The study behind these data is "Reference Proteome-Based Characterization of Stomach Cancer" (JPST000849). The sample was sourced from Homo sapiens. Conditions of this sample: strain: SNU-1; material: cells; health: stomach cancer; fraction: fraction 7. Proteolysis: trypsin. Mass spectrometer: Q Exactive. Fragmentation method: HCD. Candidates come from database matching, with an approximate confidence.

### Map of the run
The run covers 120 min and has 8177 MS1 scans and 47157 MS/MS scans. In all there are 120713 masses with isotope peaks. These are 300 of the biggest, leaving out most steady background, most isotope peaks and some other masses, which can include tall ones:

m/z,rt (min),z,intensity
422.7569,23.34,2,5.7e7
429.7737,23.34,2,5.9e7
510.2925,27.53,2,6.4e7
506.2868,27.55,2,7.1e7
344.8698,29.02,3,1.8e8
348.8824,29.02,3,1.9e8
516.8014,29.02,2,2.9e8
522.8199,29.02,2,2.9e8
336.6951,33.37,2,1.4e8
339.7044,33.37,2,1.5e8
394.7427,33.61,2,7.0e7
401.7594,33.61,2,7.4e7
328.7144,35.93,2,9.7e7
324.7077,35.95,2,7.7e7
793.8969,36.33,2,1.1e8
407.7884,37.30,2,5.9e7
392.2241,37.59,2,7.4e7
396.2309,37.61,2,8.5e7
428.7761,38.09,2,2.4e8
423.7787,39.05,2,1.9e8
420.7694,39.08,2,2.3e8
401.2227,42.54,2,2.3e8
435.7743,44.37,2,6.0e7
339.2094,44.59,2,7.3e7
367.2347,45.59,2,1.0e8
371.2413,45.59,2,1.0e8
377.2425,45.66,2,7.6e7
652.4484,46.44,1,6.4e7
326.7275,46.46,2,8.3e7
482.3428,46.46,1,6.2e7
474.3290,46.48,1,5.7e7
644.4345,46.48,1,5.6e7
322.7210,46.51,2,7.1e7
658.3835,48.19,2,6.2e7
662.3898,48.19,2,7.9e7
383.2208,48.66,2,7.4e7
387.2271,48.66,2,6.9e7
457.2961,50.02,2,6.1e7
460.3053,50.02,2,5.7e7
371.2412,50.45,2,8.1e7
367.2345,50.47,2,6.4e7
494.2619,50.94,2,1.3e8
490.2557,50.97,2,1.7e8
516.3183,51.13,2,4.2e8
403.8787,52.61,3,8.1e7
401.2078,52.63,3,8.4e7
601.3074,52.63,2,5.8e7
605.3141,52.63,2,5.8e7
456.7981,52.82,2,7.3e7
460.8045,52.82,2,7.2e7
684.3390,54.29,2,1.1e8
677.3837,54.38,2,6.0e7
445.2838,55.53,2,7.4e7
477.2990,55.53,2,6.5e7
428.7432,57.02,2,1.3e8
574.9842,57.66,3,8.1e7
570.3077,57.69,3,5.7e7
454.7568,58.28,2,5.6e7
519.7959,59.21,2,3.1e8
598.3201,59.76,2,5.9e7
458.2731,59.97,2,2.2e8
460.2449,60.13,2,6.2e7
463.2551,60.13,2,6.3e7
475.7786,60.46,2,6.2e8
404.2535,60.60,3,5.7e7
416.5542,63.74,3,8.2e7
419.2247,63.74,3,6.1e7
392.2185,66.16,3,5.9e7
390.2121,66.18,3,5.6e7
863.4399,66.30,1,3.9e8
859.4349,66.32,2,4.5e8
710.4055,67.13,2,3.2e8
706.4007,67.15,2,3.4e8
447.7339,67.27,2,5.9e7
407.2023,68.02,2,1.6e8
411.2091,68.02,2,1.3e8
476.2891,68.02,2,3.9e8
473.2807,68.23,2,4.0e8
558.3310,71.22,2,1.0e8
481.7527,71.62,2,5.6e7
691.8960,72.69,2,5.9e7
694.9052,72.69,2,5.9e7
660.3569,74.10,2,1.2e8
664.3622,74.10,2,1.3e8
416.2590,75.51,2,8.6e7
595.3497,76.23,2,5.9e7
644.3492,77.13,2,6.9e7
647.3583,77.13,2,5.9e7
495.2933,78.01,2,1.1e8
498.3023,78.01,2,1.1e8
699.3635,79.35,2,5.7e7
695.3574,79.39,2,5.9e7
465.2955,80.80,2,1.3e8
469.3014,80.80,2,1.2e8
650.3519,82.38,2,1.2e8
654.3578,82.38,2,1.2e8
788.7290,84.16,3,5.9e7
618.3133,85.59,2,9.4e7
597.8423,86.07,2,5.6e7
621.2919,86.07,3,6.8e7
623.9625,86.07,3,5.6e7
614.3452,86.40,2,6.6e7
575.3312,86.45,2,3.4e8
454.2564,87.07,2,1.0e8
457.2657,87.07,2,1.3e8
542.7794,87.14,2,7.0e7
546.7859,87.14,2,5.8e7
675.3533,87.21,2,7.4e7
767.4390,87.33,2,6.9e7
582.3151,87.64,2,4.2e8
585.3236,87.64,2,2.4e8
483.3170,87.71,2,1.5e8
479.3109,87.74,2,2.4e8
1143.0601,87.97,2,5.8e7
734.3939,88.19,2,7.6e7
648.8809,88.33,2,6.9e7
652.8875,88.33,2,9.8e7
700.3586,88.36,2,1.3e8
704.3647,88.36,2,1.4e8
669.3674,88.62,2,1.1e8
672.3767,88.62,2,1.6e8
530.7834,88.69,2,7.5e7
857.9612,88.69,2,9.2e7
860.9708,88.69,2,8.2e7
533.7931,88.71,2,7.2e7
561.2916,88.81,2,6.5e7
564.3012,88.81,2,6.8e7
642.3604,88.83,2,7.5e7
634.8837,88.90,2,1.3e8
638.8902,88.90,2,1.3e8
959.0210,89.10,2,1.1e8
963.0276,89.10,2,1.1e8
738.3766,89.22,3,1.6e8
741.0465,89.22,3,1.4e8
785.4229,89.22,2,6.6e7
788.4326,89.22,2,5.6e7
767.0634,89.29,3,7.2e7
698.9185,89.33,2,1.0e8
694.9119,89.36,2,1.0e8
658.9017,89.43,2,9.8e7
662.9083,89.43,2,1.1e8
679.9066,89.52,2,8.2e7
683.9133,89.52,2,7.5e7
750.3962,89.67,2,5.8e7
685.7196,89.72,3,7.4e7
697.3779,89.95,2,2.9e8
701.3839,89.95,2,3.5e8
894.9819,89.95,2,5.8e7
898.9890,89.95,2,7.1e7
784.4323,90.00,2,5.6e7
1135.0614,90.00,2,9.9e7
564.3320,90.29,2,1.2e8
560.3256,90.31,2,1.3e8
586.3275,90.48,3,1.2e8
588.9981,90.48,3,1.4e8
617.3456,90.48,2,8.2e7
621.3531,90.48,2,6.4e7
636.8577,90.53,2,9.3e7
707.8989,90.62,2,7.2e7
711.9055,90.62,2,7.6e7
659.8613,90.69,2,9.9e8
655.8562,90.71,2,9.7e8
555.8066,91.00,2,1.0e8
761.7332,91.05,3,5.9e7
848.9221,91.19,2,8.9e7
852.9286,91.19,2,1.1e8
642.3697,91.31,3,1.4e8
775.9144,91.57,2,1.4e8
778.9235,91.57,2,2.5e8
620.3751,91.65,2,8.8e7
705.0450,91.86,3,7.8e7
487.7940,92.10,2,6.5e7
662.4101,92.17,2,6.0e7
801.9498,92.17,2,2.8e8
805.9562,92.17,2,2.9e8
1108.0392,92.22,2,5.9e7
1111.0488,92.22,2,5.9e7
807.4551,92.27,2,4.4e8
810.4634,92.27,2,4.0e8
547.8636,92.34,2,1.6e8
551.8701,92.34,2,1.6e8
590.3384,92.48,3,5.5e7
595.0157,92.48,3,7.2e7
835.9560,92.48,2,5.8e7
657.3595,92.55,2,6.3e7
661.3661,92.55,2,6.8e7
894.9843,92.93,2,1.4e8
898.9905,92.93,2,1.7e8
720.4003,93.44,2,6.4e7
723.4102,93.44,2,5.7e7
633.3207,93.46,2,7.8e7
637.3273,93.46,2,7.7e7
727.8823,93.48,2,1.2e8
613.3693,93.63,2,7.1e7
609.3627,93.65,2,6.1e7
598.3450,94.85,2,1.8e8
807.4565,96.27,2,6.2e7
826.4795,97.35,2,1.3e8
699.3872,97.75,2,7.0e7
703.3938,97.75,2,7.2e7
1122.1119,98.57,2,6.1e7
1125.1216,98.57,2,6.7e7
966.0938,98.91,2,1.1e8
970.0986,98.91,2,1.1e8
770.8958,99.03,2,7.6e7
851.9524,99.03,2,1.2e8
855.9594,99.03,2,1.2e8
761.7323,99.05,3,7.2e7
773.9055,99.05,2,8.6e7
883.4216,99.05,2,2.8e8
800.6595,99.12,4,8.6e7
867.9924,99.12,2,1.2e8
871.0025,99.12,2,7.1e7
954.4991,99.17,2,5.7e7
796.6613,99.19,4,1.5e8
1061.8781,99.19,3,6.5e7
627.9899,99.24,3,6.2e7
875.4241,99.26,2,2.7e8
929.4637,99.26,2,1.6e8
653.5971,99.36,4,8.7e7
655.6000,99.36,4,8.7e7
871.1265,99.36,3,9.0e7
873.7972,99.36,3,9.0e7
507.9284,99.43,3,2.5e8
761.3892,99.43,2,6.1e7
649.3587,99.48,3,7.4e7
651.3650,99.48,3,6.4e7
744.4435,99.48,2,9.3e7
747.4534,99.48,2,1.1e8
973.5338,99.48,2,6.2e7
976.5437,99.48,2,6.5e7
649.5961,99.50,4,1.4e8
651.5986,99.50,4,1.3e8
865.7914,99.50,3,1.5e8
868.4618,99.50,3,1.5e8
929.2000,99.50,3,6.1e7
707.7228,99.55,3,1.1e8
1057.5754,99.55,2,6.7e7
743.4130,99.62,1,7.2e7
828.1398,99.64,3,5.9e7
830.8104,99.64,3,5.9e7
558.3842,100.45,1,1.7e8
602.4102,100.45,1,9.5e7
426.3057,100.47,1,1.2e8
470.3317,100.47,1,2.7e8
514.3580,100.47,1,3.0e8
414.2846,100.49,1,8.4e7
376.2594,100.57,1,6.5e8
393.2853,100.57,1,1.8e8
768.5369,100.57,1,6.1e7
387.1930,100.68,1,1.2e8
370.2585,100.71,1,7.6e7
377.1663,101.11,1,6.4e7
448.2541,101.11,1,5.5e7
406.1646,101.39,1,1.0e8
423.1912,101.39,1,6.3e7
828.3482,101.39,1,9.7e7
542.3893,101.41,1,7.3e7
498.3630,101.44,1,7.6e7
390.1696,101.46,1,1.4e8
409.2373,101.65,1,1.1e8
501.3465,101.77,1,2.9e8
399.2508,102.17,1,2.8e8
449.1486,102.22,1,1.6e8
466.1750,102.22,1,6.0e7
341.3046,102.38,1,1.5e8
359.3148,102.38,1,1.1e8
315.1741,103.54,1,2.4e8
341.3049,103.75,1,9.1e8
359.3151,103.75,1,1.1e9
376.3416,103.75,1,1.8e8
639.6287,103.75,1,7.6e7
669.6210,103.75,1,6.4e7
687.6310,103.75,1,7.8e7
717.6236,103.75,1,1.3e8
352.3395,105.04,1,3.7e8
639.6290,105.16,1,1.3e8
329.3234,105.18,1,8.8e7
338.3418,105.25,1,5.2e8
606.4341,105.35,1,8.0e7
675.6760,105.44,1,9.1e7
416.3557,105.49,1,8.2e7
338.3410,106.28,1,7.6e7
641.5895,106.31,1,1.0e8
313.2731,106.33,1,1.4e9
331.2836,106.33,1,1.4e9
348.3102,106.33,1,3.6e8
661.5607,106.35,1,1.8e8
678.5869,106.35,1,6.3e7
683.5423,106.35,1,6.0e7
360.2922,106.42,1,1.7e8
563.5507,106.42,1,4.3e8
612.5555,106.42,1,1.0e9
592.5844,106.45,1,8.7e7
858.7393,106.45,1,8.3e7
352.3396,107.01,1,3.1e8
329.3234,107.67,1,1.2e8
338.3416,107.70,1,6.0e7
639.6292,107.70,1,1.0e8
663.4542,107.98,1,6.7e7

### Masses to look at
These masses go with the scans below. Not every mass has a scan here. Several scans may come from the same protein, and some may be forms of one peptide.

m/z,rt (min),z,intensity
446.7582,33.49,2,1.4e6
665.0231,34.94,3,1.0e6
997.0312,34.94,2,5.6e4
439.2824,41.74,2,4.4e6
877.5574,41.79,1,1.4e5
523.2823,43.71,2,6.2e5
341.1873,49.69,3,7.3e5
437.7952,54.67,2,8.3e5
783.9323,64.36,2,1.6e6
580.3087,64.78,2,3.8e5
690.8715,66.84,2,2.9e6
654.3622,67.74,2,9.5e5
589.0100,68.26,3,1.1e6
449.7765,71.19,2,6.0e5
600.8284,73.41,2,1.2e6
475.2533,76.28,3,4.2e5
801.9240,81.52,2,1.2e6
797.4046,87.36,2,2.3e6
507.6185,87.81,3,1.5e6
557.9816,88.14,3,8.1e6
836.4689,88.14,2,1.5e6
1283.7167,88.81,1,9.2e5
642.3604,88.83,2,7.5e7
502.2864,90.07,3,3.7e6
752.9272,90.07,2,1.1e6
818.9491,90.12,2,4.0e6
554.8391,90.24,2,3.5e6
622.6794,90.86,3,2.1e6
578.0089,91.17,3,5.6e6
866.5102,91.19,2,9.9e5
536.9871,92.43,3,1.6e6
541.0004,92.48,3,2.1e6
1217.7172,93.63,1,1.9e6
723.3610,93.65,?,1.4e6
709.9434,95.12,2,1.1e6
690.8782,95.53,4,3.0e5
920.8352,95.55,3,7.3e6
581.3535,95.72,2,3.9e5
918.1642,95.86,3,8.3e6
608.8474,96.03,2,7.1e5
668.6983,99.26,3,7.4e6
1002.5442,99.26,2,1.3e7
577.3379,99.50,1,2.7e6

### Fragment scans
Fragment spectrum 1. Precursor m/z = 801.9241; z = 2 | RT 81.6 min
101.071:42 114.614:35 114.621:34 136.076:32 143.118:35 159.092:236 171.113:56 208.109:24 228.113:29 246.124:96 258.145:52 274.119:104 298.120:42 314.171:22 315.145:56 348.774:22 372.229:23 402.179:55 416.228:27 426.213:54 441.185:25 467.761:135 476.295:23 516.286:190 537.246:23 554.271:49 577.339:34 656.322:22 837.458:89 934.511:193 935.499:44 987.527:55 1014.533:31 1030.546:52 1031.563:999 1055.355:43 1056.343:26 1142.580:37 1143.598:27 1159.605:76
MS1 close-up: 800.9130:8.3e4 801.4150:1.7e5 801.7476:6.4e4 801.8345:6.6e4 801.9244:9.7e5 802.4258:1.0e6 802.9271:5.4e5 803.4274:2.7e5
Proposed peptide: GLSWQPPPYTPTPR[+6.0201]
How sure: confident
Also possible: none in contention
Peak annotations: 101.071 imm Q, 136.076 imm Y, 143.118 a2, 159.092 imm W, 171.113 b2, 246.124 int(SW-CO), 258.145 b3, 274.119 int(SW), 315.145 int(WQ), 402.179 int(SWQ), 426.213 b4-H2O, 467.761 y8++, 476.295 y4, 516.286 y9++, 554.271 b5-H2O, 577.339 y5, 837.458 y7, 934.511 y8, 1014.533 y9-NH3, 1031.563 y9

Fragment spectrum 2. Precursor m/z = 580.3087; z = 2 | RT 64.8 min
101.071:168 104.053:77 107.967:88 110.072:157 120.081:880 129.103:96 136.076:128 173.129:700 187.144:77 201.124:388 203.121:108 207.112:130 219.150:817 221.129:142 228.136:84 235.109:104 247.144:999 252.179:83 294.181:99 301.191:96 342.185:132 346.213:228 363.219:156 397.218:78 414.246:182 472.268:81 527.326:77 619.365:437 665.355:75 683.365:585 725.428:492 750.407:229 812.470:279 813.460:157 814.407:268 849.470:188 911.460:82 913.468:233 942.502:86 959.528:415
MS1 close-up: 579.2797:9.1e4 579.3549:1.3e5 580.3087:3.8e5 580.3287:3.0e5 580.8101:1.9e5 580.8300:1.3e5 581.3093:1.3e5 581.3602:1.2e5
Proposed peptide: VFVMPNGM[+15.9949]LK[+8.0142]
How sure: tentative
Also possible: none in contention
Peak annotations: 104.053 imm M, 120.081 imm F, 219.150 a2, 247.144 b2, 342.185 y6++, 346.213 b3, 472.268 y4, 619.365 y6-CH4SO, 683.365 y6, 750.407 y7-CH4SO, 814.407 y7, 849.470 y8-CH4SO, 913.468 y8

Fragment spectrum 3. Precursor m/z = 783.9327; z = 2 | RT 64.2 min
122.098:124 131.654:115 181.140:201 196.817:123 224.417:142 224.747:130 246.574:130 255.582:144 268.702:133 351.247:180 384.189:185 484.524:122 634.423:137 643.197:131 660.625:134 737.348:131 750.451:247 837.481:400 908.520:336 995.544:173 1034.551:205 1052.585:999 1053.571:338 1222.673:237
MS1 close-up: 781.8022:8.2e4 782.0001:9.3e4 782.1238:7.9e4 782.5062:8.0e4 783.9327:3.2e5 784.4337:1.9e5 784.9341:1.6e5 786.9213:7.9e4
Proposed peptide: LGSSGLGSASSIQAAVR[+6.0201]
How sure: confident
Also possible: none in contention
Peak annotations: 181.140 y1, 351.247 y3, 384.189 b5-H2O, 750.451 y7, 837.481 y8, 908.520 y9, 995.544 y10, 1034.551 y11-H2O, 1052.585 y11, 1222.673 y13

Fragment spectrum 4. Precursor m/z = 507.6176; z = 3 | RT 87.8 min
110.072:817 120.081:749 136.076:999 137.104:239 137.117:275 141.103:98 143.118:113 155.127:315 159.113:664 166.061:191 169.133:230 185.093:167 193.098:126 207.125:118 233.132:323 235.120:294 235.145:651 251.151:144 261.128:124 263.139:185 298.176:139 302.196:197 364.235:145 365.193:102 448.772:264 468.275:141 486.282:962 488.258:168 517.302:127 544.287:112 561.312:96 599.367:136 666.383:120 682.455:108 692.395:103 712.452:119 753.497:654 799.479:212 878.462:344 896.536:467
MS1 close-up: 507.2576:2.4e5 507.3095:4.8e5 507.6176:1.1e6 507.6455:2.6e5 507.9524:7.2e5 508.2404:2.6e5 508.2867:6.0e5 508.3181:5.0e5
Proposed peptide: M[+15.9949]LNIHPSLLPSFK[+8.0142]
How sure: confident
Also possible: none in contention
Peak annotations: 110.072 imm H, 120.081 imm F, 137.117 y1-H2O, 155.127 y1, 185.093 int(PS), 207.125 int(HP-CO), 233.132 a2, 235.120 int(HP), 251.151 int(IH), 261.128 b2, 298.176 int(PSL), 302.196 y2, 365.193 int(NIH), 448.772 y8++, 468.275 y4-H2O, 486.282 y4, 488.258 b4, 517.302 y9++, 599.367 y5, 712.452 y6, 799.479 y7, 896.536 y8

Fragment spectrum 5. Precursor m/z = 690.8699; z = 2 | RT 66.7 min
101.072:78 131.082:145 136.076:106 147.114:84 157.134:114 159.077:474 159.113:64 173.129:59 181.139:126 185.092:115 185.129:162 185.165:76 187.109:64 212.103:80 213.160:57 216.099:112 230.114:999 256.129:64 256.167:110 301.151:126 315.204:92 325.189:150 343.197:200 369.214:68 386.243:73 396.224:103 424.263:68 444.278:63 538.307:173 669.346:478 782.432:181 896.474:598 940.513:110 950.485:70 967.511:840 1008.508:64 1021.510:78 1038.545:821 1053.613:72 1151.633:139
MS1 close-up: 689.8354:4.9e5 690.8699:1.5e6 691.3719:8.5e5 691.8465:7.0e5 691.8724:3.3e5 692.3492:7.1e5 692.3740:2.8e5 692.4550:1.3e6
Proposed peptide: SAALAANLMNSGVR[+6.0201]
How sure: confident
Also possible: none in contention
Peak annotations: 131.082 a2, 157.134 int(AL-CO), 159.077 b2, 181.139 y1, 185.129 int(AL), 212.103 b3-H2O, 230.114 b3, 256.167 int(AAL), 315.204 a4, 325.189 b4-H2O, 343.197 b4, 396.224 b5-H2O, 424.263 y4, 538.307 y5, 669.346 y6, 782.432 y7, 896.474 y8, 950.485 y9-NH3, 967.511 y9, 1038.545 y10, 1151.633 y11

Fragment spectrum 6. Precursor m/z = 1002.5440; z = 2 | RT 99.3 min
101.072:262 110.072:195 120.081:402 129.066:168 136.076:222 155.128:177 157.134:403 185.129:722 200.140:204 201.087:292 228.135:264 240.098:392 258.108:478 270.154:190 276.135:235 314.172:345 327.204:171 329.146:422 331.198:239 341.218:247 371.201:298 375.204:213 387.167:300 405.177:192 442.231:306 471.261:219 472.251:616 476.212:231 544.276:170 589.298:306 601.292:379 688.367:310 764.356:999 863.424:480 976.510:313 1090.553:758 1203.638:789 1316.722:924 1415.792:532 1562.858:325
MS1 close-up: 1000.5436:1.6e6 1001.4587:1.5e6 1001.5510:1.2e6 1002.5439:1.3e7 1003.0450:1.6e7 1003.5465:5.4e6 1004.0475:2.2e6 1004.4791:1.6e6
Proposed peptide: LAEQFVLLNLVYETTDK[+8.0142]
How sure: confident
Also possible: none in contention
Peak annotations: 101.072 imm Q, 120.081 imm F, 136.076 imm Y, 155.128 y1, 157.134 a2, 185.129 b2, 200.140 int(LN-CO), 201.087 int(AE), 228.135 int(LN), 240.098 int(EQ-H2O), 258.108 int(EQ), 270.154 y2, 276.135 int(QF), 314.172 b3, 327.204 int(NLV), 329.146 int(AEQ), 341.218 int(LLN), 371.201 y3, 375.204 int(QFV), 387.167 int(EQF-H2O), 405.177 int(EQF), 442.231 b4, 472.251 y4, 476.212 int(AEQF), 589.298 b5, 601.292 y5, 688.367 b6, 764.356 y6, 863.424 y7, 976.510 y8, 1090.553 y9, 1203.638 y10, 1316.722 y11, 1415.792 y12, 1562.858 y13

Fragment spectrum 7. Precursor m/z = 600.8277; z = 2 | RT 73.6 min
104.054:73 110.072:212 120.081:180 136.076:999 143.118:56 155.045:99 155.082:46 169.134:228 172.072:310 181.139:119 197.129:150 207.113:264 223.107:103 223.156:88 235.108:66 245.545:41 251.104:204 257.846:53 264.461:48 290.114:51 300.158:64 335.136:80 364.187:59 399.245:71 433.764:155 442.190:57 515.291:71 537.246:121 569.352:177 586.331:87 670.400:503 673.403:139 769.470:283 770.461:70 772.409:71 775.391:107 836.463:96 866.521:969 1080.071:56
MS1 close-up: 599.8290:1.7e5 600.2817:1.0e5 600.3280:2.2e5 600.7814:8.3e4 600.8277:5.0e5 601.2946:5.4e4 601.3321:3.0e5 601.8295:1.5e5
Proposed peptide: GNYPVTGLAFR[+6.0201]
How sure: confident
Also possible: none in contention
Peak annotations: 120.081 imm F, 136.076 imm Y, 155.045 b2-NH3, 169.134 int(PV-CO), 172.072 b2, 181.139 y1, 197.129 int(PV), 335.136 b3, 399.245 y3, 433.764 y8++, 515.291 y9++, 569.352 y5, 670.400 y6, 769.470 y7, 866.521 y8

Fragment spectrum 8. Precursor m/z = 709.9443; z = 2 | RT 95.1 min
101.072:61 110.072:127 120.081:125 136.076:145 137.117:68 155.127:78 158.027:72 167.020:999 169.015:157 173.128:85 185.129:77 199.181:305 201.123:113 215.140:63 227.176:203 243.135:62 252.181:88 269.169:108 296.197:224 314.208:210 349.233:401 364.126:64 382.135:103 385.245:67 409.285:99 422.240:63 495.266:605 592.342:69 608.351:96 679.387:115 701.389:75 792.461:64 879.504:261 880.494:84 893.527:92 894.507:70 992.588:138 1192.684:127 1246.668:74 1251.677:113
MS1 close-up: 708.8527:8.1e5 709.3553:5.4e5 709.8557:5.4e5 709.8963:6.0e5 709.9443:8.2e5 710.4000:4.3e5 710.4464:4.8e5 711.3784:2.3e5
Proposed peptide: LLSLISIALPENK[+8.0142]
How sure: fairly confident
Also possible: none in contention
Peak annotations: 137.117 y1-H2O, 155.127 y1, 173.128 int(LS-CO), 185.129 int(IA), 199.181 a2, 201.123 int(LS), 227.176 b2, 269.169 y2, 296.197 b3-H2O, 314.208 b3, 385.245 int(ISIA), 409.285 b4-H2O, 495.266 y4, 608.351 y5, 679.387 y6, 879.504 y8, 992.588 y9

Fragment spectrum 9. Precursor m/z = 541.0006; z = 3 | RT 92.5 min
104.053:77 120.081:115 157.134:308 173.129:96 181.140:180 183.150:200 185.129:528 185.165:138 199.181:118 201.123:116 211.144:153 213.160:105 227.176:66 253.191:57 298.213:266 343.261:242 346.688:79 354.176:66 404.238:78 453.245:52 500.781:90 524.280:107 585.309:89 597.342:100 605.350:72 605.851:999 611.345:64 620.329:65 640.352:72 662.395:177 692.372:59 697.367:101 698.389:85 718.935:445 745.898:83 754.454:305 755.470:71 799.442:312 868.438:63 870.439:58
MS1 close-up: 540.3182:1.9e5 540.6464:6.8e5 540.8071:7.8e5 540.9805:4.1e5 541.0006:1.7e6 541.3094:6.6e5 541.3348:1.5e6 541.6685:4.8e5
Proposed peptide: IALLPLLQAETDR[+6.0201]R[+6.0201]
How sure: confident
Also possible: none in contention
Peak annotations: 157.134 a2, 181.140 y1, 183.150 int(LP-CO), 185.129 b2, 199.181 int(LL-CO), 211.144 int(LP), 227.176 int(LL), 298.213 b3, 343.261 y2, 500.781 y8++, 597.342 y10-NH3++, 605.851 y10++, 662.395 y11++, 718.935 y12++, 754.454 y13++

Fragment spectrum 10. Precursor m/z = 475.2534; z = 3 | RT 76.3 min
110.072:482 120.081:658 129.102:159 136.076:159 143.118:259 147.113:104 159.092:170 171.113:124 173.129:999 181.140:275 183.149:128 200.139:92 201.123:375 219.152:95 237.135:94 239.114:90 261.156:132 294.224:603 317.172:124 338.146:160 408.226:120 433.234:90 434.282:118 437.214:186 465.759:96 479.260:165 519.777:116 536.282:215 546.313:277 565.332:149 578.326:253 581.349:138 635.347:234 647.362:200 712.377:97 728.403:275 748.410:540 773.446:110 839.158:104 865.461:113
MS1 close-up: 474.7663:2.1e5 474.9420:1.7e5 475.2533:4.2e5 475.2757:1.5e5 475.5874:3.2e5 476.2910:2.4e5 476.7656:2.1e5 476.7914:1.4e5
Proposed peptide: LSWATHYVGDLR[+6.0201]
How sure: confident
Also possible: none in contention
Peak annotations: 110.072 imm H, 136.076 imm Y, 159.092 imm W, 173.129 a2, 181.140 y1, 201.123 b2, 239.114 int(TH), 294.224 y2, 433.234 y7++, 712.377 parent++, 728.403 y6, 865.461 y7

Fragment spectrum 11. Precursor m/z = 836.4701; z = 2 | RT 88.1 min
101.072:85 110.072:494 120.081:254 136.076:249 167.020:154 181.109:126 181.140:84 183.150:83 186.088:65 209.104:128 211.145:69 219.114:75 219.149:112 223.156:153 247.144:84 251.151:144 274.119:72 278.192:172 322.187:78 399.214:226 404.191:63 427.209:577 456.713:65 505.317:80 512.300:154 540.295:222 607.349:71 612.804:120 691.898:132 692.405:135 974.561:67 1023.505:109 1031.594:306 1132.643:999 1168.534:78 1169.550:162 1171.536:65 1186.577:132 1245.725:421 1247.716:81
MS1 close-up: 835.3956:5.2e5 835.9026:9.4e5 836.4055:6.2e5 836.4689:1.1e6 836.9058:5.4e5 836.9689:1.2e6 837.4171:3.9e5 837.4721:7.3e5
Proposed peptide: AFAHITGGGLLENIPR[+6.0201]
How sure: confident
Also possible: none in contention
Peak annotations: 110.072 imm H, 120.081 imm F, 181.109 int(AH-CO), 181.140 y1, 183.150 int(IP-CO), 209.104 int(AH), 211.145 int(IP), 219.114 b2, 223.156 int(HI-CO), 251.151 int(HI), 278.192 y2, 322.187 int(AHI), 399.214 a4, 427.209 b4, 505.317 y4, 512.300 a5, 540.295 b5, 691.898 y13++, 692.405 y13++ 13C, 974.561 y9, 1031.594 y10, 1132.643 y11, 1245.725 y12

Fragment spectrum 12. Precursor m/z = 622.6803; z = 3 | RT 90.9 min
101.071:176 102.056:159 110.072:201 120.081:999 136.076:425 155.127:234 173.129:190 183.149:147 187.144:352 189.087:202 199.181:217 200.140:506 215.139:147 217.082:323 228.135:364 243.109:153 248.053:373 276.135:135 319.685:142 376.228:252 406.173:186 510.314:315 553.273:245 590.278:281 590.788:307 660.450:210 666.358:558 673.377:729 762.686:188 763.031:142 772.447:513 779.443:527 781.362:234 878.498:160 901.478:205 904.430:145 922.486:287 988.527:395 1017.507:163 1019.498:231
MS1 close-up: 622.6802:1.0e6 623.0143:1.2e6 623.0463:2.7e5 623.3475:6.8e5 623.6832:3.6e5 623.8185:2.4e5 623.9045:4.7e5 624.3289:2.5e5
Proposed peptide: TLSHNLLVSEVYNQLK[+8.0142]
How sure: confident
Also possible: none in contention
Peak annotations: 101.071 imm Q, 102.056 imm E, 110.072 imm H, 136.076 imm Y, 155.127 y1, 187.144 a2, 189.087 int(SE-CO), 200.140 int(NL-CO), 215.139 b2, 217.082 int(SE), 228.135 int(NL), 243.109 int(NQ), 406.173 int(YNQ), 510.314 y4, 553.273 b5, 666.358 b6, 673.377 y5, 772.447 y6, 779.443 b7, 988.527 y8

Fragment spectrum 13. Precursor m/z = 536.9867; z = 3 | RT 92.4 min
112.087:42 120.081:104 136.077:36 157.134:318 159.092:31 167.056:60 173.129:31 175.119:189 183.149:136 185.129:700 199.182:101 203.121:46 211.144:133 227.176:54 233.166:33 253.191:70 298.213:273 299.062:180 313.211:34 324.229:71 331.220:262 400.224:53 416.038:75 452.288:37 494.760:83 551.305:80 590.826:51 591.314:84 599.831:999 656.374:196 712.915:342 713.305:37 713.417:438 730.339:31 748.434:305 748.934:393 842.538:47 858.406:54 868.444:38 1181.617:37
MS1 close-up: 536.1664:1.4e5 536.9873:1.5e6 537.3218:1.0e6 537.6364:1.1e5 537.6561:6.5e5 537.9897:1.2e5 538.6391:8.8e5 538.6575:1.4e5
Relative to scan 9, the neutral mass is about 12.04 Da lighter. The peaks in common include scan 9's b2 and b3. Shifted by that mass, divided by the ion's charge: scan 9's y2 to 331.220, y8++ to 494.760, y10++ to 599.831, y11++ to 656.374, y12++ to 712.915.
Proposed peptide: IALLPLLQAETDRR
How sure: confident
Also possible: none in contention
Peak annotations: 112.087 imm R-NH3, 157.134 a2, 175.119 y1, 183.149 int(LP-CO), 185.129 b2, 199.182 int(LL-CO), 211.144 int(LP), 227.176 int(LL), 298.213 b3, 313.211 y2-H2O, 324.229 int(LLP), 331.220 y2, 452.288 int(PLLQ), 494.760 y8++, 551.305 y9++, 590.826 y10-H2O++, 591.314 y10-NH3++, 599.831 y10++, 656.374 y11++, 712.915 y12++, 713.417 y12++ 13C, 748.434 y13++, 748.934 y13++ 13C, 858.406 y7-NH3

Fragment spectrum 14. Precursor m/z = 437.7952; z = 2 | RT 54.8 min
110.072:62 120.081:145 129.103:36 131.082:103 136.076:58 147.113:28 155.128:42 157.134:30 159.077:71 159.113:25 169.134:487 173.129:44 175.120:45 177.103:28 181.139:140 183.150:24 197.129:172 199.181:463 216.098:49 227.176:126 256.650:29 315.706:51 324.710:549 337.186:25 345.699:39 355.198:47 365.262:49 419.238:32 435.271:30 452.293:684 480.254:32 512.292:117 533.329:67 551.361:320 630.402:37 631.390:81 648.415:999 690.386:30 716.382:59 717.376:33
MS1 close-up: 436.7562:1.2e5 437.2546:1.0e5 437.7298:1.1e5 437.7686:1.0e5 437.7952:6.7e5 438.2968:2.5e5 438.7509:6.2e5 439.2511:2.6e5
Proposed peptide: ILPVSAIR[+6.0201]
How sure: confident
Also possible: none in contention
Peak annotations: 131.082 int(SA-CO), 159.077 int(SA), 169.134 int(PV-CO), 181.139 y1, 197.129 int(PV), 199.181 a2, 227.176 b2, 315.706 y6-H2O++, 324.710 y6++, 355.198 int(PVSA), 365.262 y3, 435.271 y4-NH3, 452.293 y4, 551.361 y5, 630.402 y6-H2O, 631.390 y6-NH3, 648.415 y6

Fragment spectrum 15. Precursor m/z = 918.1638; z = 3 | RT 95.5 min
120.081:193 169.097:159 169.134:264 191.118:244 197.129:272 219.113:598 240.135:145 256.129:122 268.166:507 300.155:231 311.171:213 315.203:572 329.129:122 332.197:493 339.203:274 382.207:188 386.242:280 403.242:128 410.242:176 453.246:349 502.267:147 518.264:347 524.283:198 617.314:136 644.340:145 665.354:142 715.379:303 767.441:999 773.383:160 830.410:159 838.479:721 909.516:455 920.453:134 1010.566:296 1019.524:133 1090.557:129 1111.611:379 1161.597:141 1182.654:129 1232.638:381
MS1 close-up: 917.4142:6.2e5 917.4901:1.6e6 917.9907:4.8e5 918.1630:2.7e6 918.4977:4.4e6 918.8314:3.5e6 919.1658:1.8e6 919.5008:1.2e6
Proposed peptide: AFLADPSAFVAAAPVAAATTAAPAAAAAPAK
How sure: confident
Also possible: none in contention
Peak annotations: 120.081 imm F, 169.097 int(AP), 169.134 int(PV-CO), 191.118 a2, 197.129 int(PV), 219.113 b2, 240.135 int(AAP), 256.129 int(PSA), 268.166 int(APV), 300.155 int(LAD), 311.171 int(AAAP), 315.203 y3, 332.197 b3, 339.203 int(AAPV), 382.207 int(PAAAA), 386.242 y4, 410.242 int(PVAAA), 453.246 int(PAAAAA), 502.267 int(PSAFV), 518.264 b5, 767.441 y9, 773.383 b8, 838.479 y10, 909.516 y11, 920.453 b9, 1010.566 y12, 1019.524 b10, 1090.557 b11, 1111.611 y13, 1161.597 b12, 1182.654 y14, 1232.638 b13

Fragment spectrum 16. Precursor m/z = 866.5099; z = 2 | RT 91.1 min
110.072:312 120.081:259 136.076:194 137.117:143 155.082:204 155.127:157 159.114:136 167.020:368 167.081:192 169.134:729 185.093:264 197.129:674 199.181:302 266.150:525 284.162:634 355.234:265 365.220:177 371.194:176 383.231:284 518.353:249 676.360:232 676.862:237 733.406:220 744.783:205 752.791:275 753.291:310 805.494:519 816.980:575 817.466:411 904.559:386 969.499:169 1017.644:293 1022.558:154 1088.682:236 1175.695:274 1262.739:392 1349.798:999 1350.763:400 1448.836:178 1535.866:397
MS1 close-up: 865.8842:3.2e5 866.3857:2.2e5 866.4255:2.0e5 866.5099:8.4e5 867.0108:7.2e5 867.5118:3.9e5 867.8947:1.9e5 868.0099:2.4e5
Proposed peptide: VPSVSSSALVSSLHLLK[+8.0142]
How sure: confident
Also possible: none in contention
Peak annotations: 110.072 imm H, 155.127 y1, 167.081 int(PS-H2O), 169.134 a2, 185.093 int(PS), 197.129 b2, 266.150 b3-H2O, 284.162 b3, 355.234 a4, 365.220 b4-H2O, 383.231 b4, 518.353 y4, 676.360 b14++, 676.862 b14++ 13C, 805.494 y7, 816.980 y16++, 904.559 y8, 1017.644 y9, 1088.682 y10, 1175.695 y11, 1262.739 y12, 1349.798 y13, 1448.836 y14, 1535.866 y15

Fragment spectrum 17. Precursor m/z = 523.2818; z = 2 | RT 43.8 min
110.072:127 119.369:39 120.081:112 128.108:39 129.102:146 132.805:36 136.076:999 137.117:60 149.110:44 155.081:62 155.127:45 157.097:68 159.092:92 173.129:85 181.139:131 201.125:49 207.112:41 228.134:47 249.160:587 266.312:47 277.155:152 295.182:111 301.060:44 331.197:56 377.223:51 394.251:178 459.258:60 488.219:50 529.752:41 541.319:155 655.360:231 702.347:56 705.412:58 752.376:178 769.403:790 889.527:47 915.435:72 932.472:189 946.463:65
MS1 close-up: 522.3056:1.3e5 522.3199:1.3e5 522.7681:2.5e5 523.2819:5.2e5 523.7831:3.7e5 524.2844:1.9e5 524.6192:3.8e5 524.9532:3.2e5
Proposed peptide: LYNNFVNR[+6.0201]
How sure: confident
Also possible: none in contention
Peak annotations: 120.081 imm F, 136.076 imm Y, 181.139 y1, 249.160 a2, 277.155 b2, 295.182 y2, 377.223 y3-NH3, 394.251 y3, 488.219 b4-NH3, 541.319 y4, 655.360 y5, 752.376 y6-NH3, 769.403 y6, 915.435 y7-NH3, 932.472 y7

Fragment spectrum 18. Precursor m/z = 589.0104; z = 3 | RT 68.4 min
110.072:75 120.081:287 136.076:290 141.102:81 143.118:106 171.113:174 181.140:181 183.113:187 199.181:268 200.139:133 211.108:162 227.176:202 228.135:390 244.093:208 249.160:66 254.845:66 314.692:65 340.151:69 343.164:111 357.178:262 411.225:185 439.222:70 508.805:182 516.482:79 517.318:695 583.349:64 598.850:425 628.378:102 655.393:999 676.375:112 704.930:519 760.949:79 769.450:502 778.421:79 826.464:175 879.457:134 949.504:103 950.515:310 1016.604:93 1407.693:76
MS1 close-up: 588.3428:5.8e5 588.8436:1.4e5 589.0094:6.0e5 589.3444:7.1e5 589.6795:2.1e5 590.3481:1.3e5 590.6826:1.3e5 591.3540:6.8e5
Proposed peptide: LNEVLYPPLR[+6.0201]PSQAR[+6.0201]
How sure: confident
Also possible: none in contention
Peak annotations: 136.076 imm Y, 181.140 y1, 200.139 a2, 211.108 b2-NH3, 228.135 b2, 244.093 int(NE), 340.151 b3-NH3, 343.164 int(NEV), 357.178 b3, 439.222 b4-NH3, 508.805 y9-NH3++, 517.318 y9++, 598.850 y10++, 655.393 y11++, 704.930 y12++, 769.450 y13++, 826.464 y14++, 1016.604 y9-NH3

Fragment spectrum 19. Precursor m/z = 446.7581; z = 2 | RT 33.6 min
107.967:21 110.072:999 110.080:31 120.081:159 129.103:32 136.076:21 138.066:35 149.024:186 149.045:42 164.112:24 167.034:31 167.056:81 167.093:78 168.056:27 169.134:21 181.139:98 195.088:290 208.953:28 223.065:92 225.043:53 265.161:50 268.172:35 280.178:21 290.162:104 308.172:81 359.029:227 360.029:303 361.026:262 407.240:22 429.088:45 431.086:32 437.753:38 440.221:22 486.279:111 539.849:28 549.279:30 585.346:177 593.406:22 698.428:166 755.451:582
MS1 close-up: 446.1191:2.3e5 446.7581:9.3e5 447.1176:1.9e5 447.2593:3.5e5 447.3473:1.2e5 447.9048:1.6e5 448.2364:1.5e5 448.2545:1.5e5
Proposed peptide: HGIVGFTR[+6.0201]
How sure: confident
Also possible: none in contention
Peak annotations: 110.072 imm H, 120.081 imm F, 164.112 y1-NH3, 167.093 a2, 181.139 y1, 195.088 b2, 265.161 y2-NH3, 280.178 a3, 290.162 b3-H2O, 308.172 b3, 407.240 b4, 437.753 parent-H2O++, 486.279 y4, 585.346 y5, 698.428 y6, 755.451 y7

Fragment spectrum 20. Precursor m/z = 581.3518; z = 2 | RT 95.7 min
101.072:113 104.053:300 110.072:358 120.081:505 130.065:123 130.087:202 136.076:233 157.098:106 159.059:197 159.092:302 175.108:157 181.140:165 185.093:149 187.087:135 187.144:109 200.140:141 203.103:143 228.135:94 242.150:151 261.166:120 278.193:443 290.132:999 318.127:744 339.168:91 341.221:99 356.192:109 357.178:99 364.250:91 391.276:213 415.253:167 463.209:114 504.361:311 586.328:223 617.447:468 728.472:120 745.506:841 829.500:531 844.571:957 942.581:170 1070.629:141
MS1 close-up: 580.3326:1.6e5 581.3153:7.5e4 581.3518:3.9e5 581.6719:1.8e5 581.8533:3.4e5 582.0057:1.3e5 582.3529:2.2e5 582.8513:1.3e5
Proposed peptide: MWVQLLIPR[+6.0201]
How sure: confident
Also possible: none in contention
Peak annotations: 101.072 imm Q, 104.053 imm M, 159.092 imm W, 181.140 y1, 200.140 int(VQ-CO), 228.135 int(VQ), 242.150 int(QL), 261.166 y2-NH3, 278.193 y2, 290.132 a2, 318.127 b2, 341.221 int(VQL), 391.276 y3, 504.361 y4, 617.447 y5, 728.472 y6-NH3, 745.506 y6, 844.571 y7

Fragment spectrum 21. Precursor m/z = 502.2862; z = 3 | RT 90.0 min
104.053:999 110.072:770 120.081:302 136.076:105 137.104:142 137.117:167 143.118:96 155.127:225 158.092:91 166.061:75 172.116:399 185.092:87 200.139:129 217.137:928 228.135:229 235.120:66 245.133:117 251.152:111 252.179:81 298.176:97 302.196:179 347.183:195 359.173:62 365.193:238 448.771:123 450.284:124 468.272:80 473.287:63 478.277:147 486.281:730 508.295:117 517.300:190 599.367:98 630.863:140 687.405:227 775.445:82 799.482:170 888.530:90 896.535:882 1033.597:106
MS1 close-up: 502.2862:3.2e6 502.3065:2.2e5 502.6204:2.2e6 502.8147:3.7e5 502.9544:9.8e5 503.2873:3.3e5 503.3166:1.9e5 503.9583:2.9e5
Against scan 4, the neutral mass is about 15.99 Da lighter. The peaks in common include that scan's y1, y2, y4, y5, y7, y8, y8++ and y9++. Shifted by that mass: scan 4's b2 to 245.133.
Proposed peptide: MLNIHPSLLPSFK[+8.0142]
How sure: confident
Also possible: none in contention
Peak annotations: 104.053 imm M, 110.072 imm H, 120.081 imm F, 137.117 y1-H2O, 155.127 y1, 185.092 int(PS), 200.139 int(LN-CO), 217.137 a2, 228.135 int(LN), 235.120 int(HP), 245.133 b2, 251.152 int(IH), 298.176 int(PSL), 302.196 y2, 359.173 b3, 365.193 int(NIH), 448.771 y8++, 468.272 y4-H2O, 478.277 int(LNIH), 486.281 y4, 508.295 y9-H2O++, 517.300 y9++, 599.367 y5, 630.863 y11++, 687.405 y12++, 799.482 y7, 896.535 y8, 1033.597 y9

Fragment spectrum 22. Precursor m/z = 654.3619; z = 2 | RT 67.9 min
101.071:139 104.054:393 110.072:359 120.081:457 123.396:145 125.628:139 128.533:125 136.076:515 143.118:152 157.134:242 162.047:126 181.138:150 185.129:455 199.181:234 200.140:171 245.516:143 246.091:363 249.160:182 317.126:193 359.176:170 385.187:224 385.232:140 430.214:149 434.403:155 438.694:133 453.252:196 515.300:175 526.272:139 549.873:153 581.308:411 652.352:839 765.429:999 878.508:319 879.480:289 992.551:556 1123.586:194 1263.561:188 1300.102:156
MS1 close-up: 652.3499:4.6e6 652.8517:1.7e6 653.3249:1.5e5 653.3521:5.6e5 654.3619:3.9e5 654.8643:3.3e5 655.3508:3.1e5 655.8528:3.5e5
Proposed peptide: LAMNILAQNASR[+6.0201]
How sure: confident
Also possible: none in contention
Peak annotations: 101.071 imm Q, 104.054 imm M, 157.134 a2, 181.138 y1, 185.129 b2, 246.091 int(MN), 317.126 int(AMN), 359.176 int(MNI), 430.214 b4, 453.252 y4, 526.272 b5-NH3, 581.308 y5, 652.352 y6, 765.429 y7, 878.508 y8, 992.551 y9, 1123.586 y10

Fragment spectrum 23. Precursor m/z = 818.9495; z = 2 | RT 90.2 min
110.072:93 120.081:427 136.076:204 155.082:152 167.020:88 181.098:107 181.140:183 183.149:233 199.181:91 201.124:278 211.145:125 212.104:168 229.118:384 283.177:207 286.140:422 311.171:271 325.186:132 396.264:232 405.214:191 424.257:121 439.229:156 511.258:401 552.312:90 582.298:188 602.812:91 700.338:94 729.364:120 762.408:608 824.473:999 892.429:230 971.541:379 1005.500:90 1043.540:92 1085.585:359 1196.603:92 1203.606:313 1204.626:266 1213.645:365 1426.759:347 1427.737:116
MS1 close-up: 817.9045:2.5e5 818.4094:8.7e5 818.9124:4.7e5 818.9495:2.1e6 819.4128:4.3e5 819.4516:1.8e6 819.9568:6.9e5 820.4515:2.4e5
Proposed peptide: LPGGVQNFPQFSALR[+6.0201]
How sure: confident
Also possible: none in contention
Peak annotations: 120.081 imm F, 155.082 int(PG), 181.140 y1, 183.149 a2, 211.145 b2, 212.104 int(PGG), 311.171 int(PGGV), 325.186 b4, 396.264 a5, 424.257 b5, 439.229 int(PGGVQ), 552.312 b6, 762.408 y14++, 824.473 y7, 971.541 y8, 1085.585 y9, 1213.645 y10, 1426.759 y13

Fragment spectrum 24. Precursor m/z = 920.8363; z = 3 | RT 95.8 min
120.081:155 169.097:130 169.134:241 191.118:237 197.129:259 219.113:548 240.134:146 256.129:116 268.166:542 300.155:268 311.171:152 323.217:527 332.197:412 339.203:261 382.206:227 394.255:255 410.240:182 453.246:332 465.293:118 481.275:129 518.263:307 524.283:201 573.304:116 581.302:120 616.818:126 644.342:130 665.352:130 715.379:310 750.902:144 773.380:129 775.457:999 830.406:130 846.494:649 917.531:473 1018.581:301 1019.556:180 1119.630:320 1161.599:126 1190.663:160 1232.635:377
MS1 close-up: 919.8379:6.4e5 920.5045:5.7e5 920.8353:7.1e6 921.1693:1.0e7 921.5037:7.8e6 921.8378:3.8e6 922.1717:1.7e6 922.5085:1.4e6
Relative to scan 15, this peptide measures about 8.02 Da heavier. Recurring here: scan 15's b2, b3, b5, b8, b12 and b13. Shifted by that mass: that scan's y3 to 323.217, y4 to 394.255, y9 to 775.457, y10 to 846.494, y11 to 917.531.
Proposed peptide: AFLADPSAFVAAAPVAAATTAAPAAAAAPAK[+8.0142]
How sure: confident
Also possible: none in contention
Peak annotations: 120.081 imm F, 169.097 int(AP), 169.134 int(PV-CO), 191.118 a2, 197.129 int(PV), 219.113 b2, 240.134 int(AAP), 256.129 int(PSA), 268.166 int(APV), 300.155 int(LAD), 311.171 int(AAAP), 323.217 y3, 332.197 b3, 339.203 int(AAPV), 382.206 int(PAAAA), 394.255 y4, 410.240 int(PVAAA), 453.246 int(PAAAAA), 465.293 y5, 518.263 b5, 573.304 int(PSAFVA), 773.380 b8, 775.457 y9, 846.494 y10, 917.531 y11, 1018.581 y12, 1119.630 y13, 1161.599 b12, 1190.663 y14, 1232.635 b13

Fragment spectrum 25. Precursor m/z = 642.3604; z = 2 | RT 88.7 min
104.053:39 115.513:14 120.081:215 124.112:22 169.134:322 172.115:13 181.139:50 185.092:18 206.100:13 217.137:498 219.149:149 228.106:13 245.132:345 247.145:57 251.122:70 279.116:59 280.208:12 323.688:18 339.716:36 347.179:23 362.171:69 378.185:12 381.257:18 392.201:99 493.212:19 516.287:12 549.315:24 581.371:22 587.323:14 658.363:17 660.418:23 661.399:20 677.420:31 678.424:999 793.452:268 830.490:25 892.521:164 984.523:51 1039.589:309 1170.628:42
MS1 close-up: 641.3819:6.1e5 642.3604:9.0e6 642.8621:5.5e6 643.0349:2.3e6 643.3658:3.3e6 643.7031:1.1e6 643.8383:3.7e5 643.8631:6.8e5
Proposed peptide: IMFVDPSLTVR[+6.0201]
How sure: confident
Also possible: none in contention
Peak annotations: 104.053 imm M, 120.081 imm F, 181.139 y1, 185.092 int(PS), 217.137 a2, 219.149 int(FV-CO), 245.132 b2, 247.145 int(FV), 251.122 int(MF-CO), 279.116 int(MF), 280.208 y2, 339.716 y6++, 362.171 int(FVD), 378.185 int(MFV), 381.257 y3, 392.201 b3, 493.212 int(MFVD), 581.371 y5, 660.418 y6-H2O, 661.399 y6-NH3, 678.424 y6, 793.452 y7, 892.521 y8, 1039.589 y9, 1170.628 y10

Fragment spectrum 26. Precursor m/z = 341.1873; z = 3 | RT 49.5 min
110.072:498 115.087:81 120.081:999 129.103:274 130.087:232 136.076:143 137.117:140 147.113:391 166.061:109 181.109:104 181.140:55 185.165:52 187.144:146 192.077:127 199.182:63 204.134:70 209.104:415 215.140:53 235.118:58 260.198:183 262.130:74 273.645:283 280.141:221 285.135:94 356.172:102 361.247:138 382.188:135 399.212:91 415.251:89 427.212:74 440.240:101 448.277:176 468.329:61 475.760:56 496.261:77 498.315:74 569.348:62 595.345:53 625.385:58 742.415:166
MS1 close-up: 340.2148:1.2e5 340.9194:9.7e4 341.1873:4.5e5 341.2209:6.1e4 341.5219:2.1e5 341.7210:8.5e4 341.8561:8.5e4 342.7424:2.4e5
Proposed peptide: AAHFFSTLK
How sure: confident
Also possible: none in contention
Peak annotations: 110.072 imm H, 115.087 a2, 120.081 imm F, 129.103 y1-H2O, 130.087 y1-NH3, 147.113 y1, 181.109 int(AH-CO), 187.144 int(TL-CO), 209.104 int(AH), 215.140 int(TL), 260.198 y2, 262.130 b3-H2O, 280.141 b3, 285.135 int(HF), 356.172 int(AHF), 361.247 y3, 399.212 a4, 427.212 b4, 440.240 y7++, 448.277 y4, 475.760 y8++, 595.345 y5, 742.415 y6

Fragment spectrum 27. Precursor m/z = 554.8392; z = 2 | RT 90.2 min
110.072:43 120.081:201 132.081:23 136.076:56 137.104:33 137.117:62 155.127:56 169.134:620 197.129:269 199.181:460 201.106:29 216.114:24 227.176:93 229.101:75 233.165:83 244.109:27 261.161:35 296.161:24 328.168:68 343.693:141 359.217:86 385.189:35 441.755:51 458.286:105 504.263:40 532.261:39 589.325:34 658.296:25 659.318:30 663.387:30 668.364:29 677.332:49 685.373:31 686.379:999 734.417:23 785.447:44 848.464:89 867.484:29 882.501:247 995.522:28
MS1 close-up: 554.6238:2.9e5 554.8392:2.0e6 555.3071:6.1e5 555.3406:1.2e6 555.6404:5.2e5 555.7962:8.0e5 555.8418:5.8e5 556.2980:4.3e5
Proposed peptide: LIPVPMVGFK[+8.0142]
How sure: confident
Also possible: none in contention
Peak annotations: 120.081 imm F, 137.117 y1-H2O, 155.127 y1, 169.134 int(PV-CO), 197.129 int(PV), 199.181 a2, 201.106 int(PM-CO), 227.176 b2, 229.101 int(PM), 328.168 int(VPM), 343.693 y6++, 359.217 y3, 385.189 int(PMVG), 441.755 y8++, 458.286 y4, 532.261 int(PMVGF), 589.325 y5, 686.379 y6, 785.447 y7, 882.501 y8

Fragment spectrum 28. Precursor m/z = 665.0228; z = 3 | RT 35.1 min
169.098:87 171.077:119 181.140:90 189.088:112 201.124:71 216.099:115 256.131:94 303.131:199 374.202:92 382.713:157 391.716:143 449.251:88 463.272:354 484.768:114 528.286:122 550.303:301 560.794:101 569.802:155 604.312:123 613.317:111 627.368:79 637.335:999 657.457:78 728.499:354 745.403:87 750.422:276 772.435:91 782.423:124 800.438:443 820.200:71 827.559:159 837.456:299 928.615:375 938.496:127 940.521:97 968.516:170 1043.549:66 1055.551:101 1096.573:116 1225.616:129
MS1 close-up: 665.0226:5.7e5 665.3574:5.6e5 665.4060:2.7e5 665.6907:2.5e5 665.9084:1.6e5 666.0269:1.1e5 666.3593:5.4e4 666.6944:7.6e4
Proposed peptide: R[+6.0201]PPGPTTSPASTSLSSPGQR[+6.0201]
How sure: confident
Also possible: none in contention
Peak annotations: 169.098 int(PA), 171.077 int(TS-H2O), 181.140 y1, 189.088 int(TS), 201.124 int(SL), 256.131 int(GPT), 391.716 b8-H2O++, 449.251 b9++, 463.272 y4, 484.768 b10++, 528.286 b11++, 550.303 y5, 569.802 b12-H2O++, 613.317 b13-H2O++, 637.335 y6, 750.422 y7, 782.423 b8-H2O, 800.438 b8, 837.456 y8, 938.496 y9, 968.516 b10, 1055.551 b11, 1096.573 y11, 1225.616 b13-H2O

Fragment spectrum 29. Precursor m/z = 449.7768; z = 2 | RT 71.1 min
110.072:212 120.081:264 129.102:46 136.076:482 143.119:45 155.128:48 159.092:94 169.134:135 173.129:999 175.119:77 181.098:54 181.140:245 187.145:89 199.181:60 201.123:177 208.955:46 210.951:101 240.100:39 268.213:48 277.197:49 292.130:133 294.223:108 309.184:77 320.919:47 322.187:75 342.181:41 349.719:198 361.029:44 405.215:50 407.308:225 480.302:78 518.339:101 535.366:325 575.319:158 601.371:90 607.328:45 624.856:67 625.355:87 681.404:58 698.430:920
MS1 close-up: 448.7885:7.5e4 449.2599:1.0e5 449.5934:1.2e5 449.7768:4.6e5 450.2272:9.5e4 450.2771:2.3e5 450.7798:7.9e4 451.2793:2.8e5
Proposed peptide: SLYQLIR[+6.0201]
How sure: confident
Also possible: none in contention
Peak annotations: 136.076 imm Y, 173.129 a2, 181.140 y1, 201.123 b2, 277.197 y2-NH3, 292.130 int(YQ), 294.223 y2, 349.719 y5++, 405.215 int(LYQ), 407.308 y3, 518.339 y4-NH3, 535.366 y4, 681.404 y5-NH3, 698.430 y5

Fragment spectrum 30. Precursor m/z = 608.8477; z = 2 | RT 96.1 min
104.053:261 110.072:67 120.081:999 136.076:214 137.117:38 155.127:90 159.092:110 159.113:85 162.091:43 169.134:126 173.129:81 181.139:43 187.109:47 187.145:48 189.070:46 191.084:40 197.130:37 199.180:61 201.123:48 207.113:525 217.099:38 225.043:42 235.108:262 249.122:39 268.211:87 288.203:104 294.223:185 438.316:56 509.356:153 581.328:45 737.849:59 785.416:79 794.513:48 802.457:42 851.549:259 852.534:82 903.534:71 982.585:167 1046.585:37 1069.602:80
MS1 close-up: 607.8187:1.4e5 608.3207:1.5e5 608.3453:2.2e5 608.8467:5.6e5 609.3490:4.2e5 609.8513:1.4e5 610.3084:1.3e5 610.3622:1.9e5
Proposed peptide: FSMGSVVAGLLK[+8.0142]
How sure: confident
Also possible: none in contention
Peak annotations: 104.053 imm M, 120.081 imm F, 137.117 y1-H2O, 155.127 y1, 159.113 int(SV-CO), 187.109 int(SV), 189.070 int(MG), 207.113 a2, 217.099 b2-H2O, 235.108 b2, 268.211 y2, 438.316 y4, 509.356 y5, 794.513 y8, 851.549 y9, 982.585 y10, 1069.602 y11

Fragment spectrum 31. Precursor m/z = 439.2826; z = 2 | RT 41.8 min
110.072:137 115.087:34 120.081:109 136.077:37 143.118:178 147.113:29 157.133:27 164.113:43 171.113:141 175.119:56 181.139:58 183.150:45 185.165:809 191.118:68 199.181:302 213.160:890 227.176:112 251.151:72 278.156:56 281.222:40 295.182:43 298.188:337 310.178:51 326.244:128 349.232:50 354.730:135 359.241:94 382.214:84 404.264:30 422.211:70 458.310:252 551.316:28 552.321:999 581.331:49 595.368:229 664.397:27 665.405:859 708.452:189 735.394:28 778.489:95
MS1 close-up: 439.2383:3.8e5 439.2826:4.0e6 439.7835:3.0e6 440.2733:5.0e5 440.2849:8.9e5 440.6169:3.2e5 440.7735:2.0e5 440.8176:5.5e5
Proposed peptide: VLIIGSGGR[+6.0201]
How sure: confident
Also possible: none in contention
Peak annotations: 143.118 int(IG-CO), 164.113 y1-NH3, 171.113 int(IG), 181.139 y1, 185.165 a2, 199.181 int(LI-CO), 213.160 b2, 227.176 int(LI), 278.156 y3-NH3, 295.182 y3, 326.244 b3, 382.214 y4, 422.211 y5-NH3, 552.321 y6, 665.405 y7, 778.489 y8

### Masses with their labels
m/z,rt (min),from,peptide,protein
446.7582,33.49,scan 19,HGIVGFTR[+6.0201],HPGD
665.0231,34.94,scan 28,R[+6.0201]PPGPTTSPASTSLSSPGQR[+6.0201],PLCB3
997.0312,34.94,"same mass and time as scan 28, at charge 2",R[+6.0201]PPGPTTSPASTSLSSPGQR[+6.0201],PLCB3
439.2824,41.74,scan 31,VLIIGSGGR[+6.0201],GART
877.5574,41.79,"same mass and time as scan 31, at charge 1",VLIIGSGGR[+6.0201],GART
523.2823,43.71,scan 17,LYNNFVNR[+6.0201],MYO5C
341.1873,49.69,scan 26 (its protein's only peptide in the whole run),AAHFFSTLK,AGK (rests on one peptide)
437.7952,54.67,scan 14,ILPVSAIR[+6.0201],PLCB3
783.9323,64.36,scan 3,LGSSGLGSASSIQAAVR[+6.0201],HUWE1
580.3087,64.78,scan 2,VFVMPNGM[+15.9949]LK[+8.0142] (uncertain),"PSME3, if the peptide is right"
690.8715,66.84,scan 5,SAALAANLMNSGVR[+6.0201],HPGD
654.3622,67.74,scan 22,LAMNILAQNASR[+6.0201],PLCB3
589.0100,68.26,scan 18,LNEVLYPPLR[+6.0201]PSQAR[+6.0201],PLCB3
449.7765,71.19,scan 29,SLYQLIR[+6.0201],MYO5C
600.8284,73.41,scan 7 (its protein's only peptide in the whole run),GNYPVTGLAFR[+6.0201],VPS11 (rests on one peptide)
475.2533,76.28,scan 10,LSWATHYVGDLR[+6.0201],FOXRED2
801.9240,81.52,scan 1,GLSWQPPPYTPTPR[+6.0201],HUWE1
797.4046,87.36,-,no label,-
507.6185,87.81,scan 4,M[+15.9949]LNIHPSLLPSFK[+8.0142],GART
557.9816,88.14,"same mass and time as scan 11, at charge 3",AFAHITGGGLLENIPR[+6.0201],GART
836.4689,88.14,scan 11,AFAHITGGGLLENIPR[+6.0201],GART
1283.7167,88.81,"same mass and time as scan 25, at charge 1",IMFVDPSLTVR[+6.0201],AGR2 (or a close relative)
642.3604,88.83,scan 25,IMFVDPSLTVR[+6.0201],AGR2 (or a close relative)
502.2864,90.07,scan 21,MLNIHPSLLPSFK[+8.0142],GART
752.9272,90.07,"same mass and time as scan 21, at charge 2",MLNIHPSLLPSFK[+8.0142],GART
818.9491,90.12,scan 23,LPGGVQNFPQFSALR[+6.0201],HUWE1
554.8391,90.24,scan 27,LIPVPMVGFK[+8.0142],NUP54
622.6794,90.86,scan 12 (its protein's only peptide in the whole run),TLSHNLLVSEVYNQLK[+8.0142],CUL4B (rests on one peptide)
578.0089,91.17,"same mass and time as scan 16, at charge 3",VPSVSSSALVSSLHLLK[+8.0142],COPG1
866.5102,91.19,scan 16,VPSVSSSALVSSLHLLK[+8.0142],COPG1
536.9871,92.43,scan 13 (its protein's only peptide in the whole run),IALLPLLQAETDRR,NDUFA13 (rests on one peptide)
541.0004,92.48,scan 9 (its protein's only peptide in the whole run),IALLPLLQAETDR[+6.0201]R[+6.0201],NDUFA13 (rests on one peptide)
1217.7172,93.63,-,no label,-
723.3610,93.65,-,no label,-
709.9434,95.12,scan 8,LLSLISIALPENK[+8.0142],HUWE1
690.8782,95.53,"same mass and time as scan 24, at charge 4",AFLADPSAFVAAAPVAAATTAAPAAAAAPAK[+8.0142],RPLP0
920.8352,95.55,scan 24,AFLADPSAFVAAAPVAAATTAAPAAAAAPAK[+8.0142],RPLP0
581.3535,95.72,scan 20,MWVQLLIPR[+6.0201],PSME3
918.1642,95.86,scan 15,AFLADPSAFVAAAPVAAATTAAPAAAAAPAK,RPLP0
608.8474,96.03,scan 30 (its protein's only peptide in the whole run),FSMGSVVAGLLK[+8.0142],ACAD9 (rests on one peptide)
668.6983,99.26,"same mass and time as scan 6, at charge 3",LAEQFVLLNLVYETTDK[+8.0142],AGR2
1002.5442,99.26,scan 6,LAEQFVLLNLVYETTDK[+8.0142],AGR2
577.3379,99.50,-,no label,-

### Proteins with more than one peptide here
- Scans 1, 3, 8 and 23: 4 peptides of E3 ubiquitin-protein ligase HUWE1 (HUWE1, Q7Z6Z7). These scans cover residues 1112-1125, 1226-1240, 3456-3468 and 3750-3766 of its 4374 residues.
- Scans 4, 11, 21 and 31: 3 peptides of Trifunctional purine biosynthetic protein adenosine-3 (GART, P22102). These scans cover residues 5-13, 677-692 and 911-923 of its 1010 residues.
- Scans 5 and 19: 2 peptides of 15-hydroxyprostaglandin dehydrogenase [NAD(+)] (HPGD, P15428). These scans cover residues 156-177 of its 266 residues.
- Scans 6 and 25: 2 peptides of Anterior gradient protein 2 homolog (AGR2, O95994). These scans cover residues 100-116 and 128-138 of its 175 residues. 1 of the peptides could also come from a close relative.
- Scans 14, 18, 22 and 28: 4 peptides of 1-phosphatidylinositol 4,5-bisphosphate phosphodiesterase beta-3 (PLCB3, Q01970). These scans cover residues 138-149, 259-273, 810-817 and 919-938 of its 1234 residues.
- Scans 17 and 29: 2 peptides of Unconventional myosin-Vc (MYO5C, Q9NQX4). These scans cover residues 525-532 and 825-831 of its 1742 residues.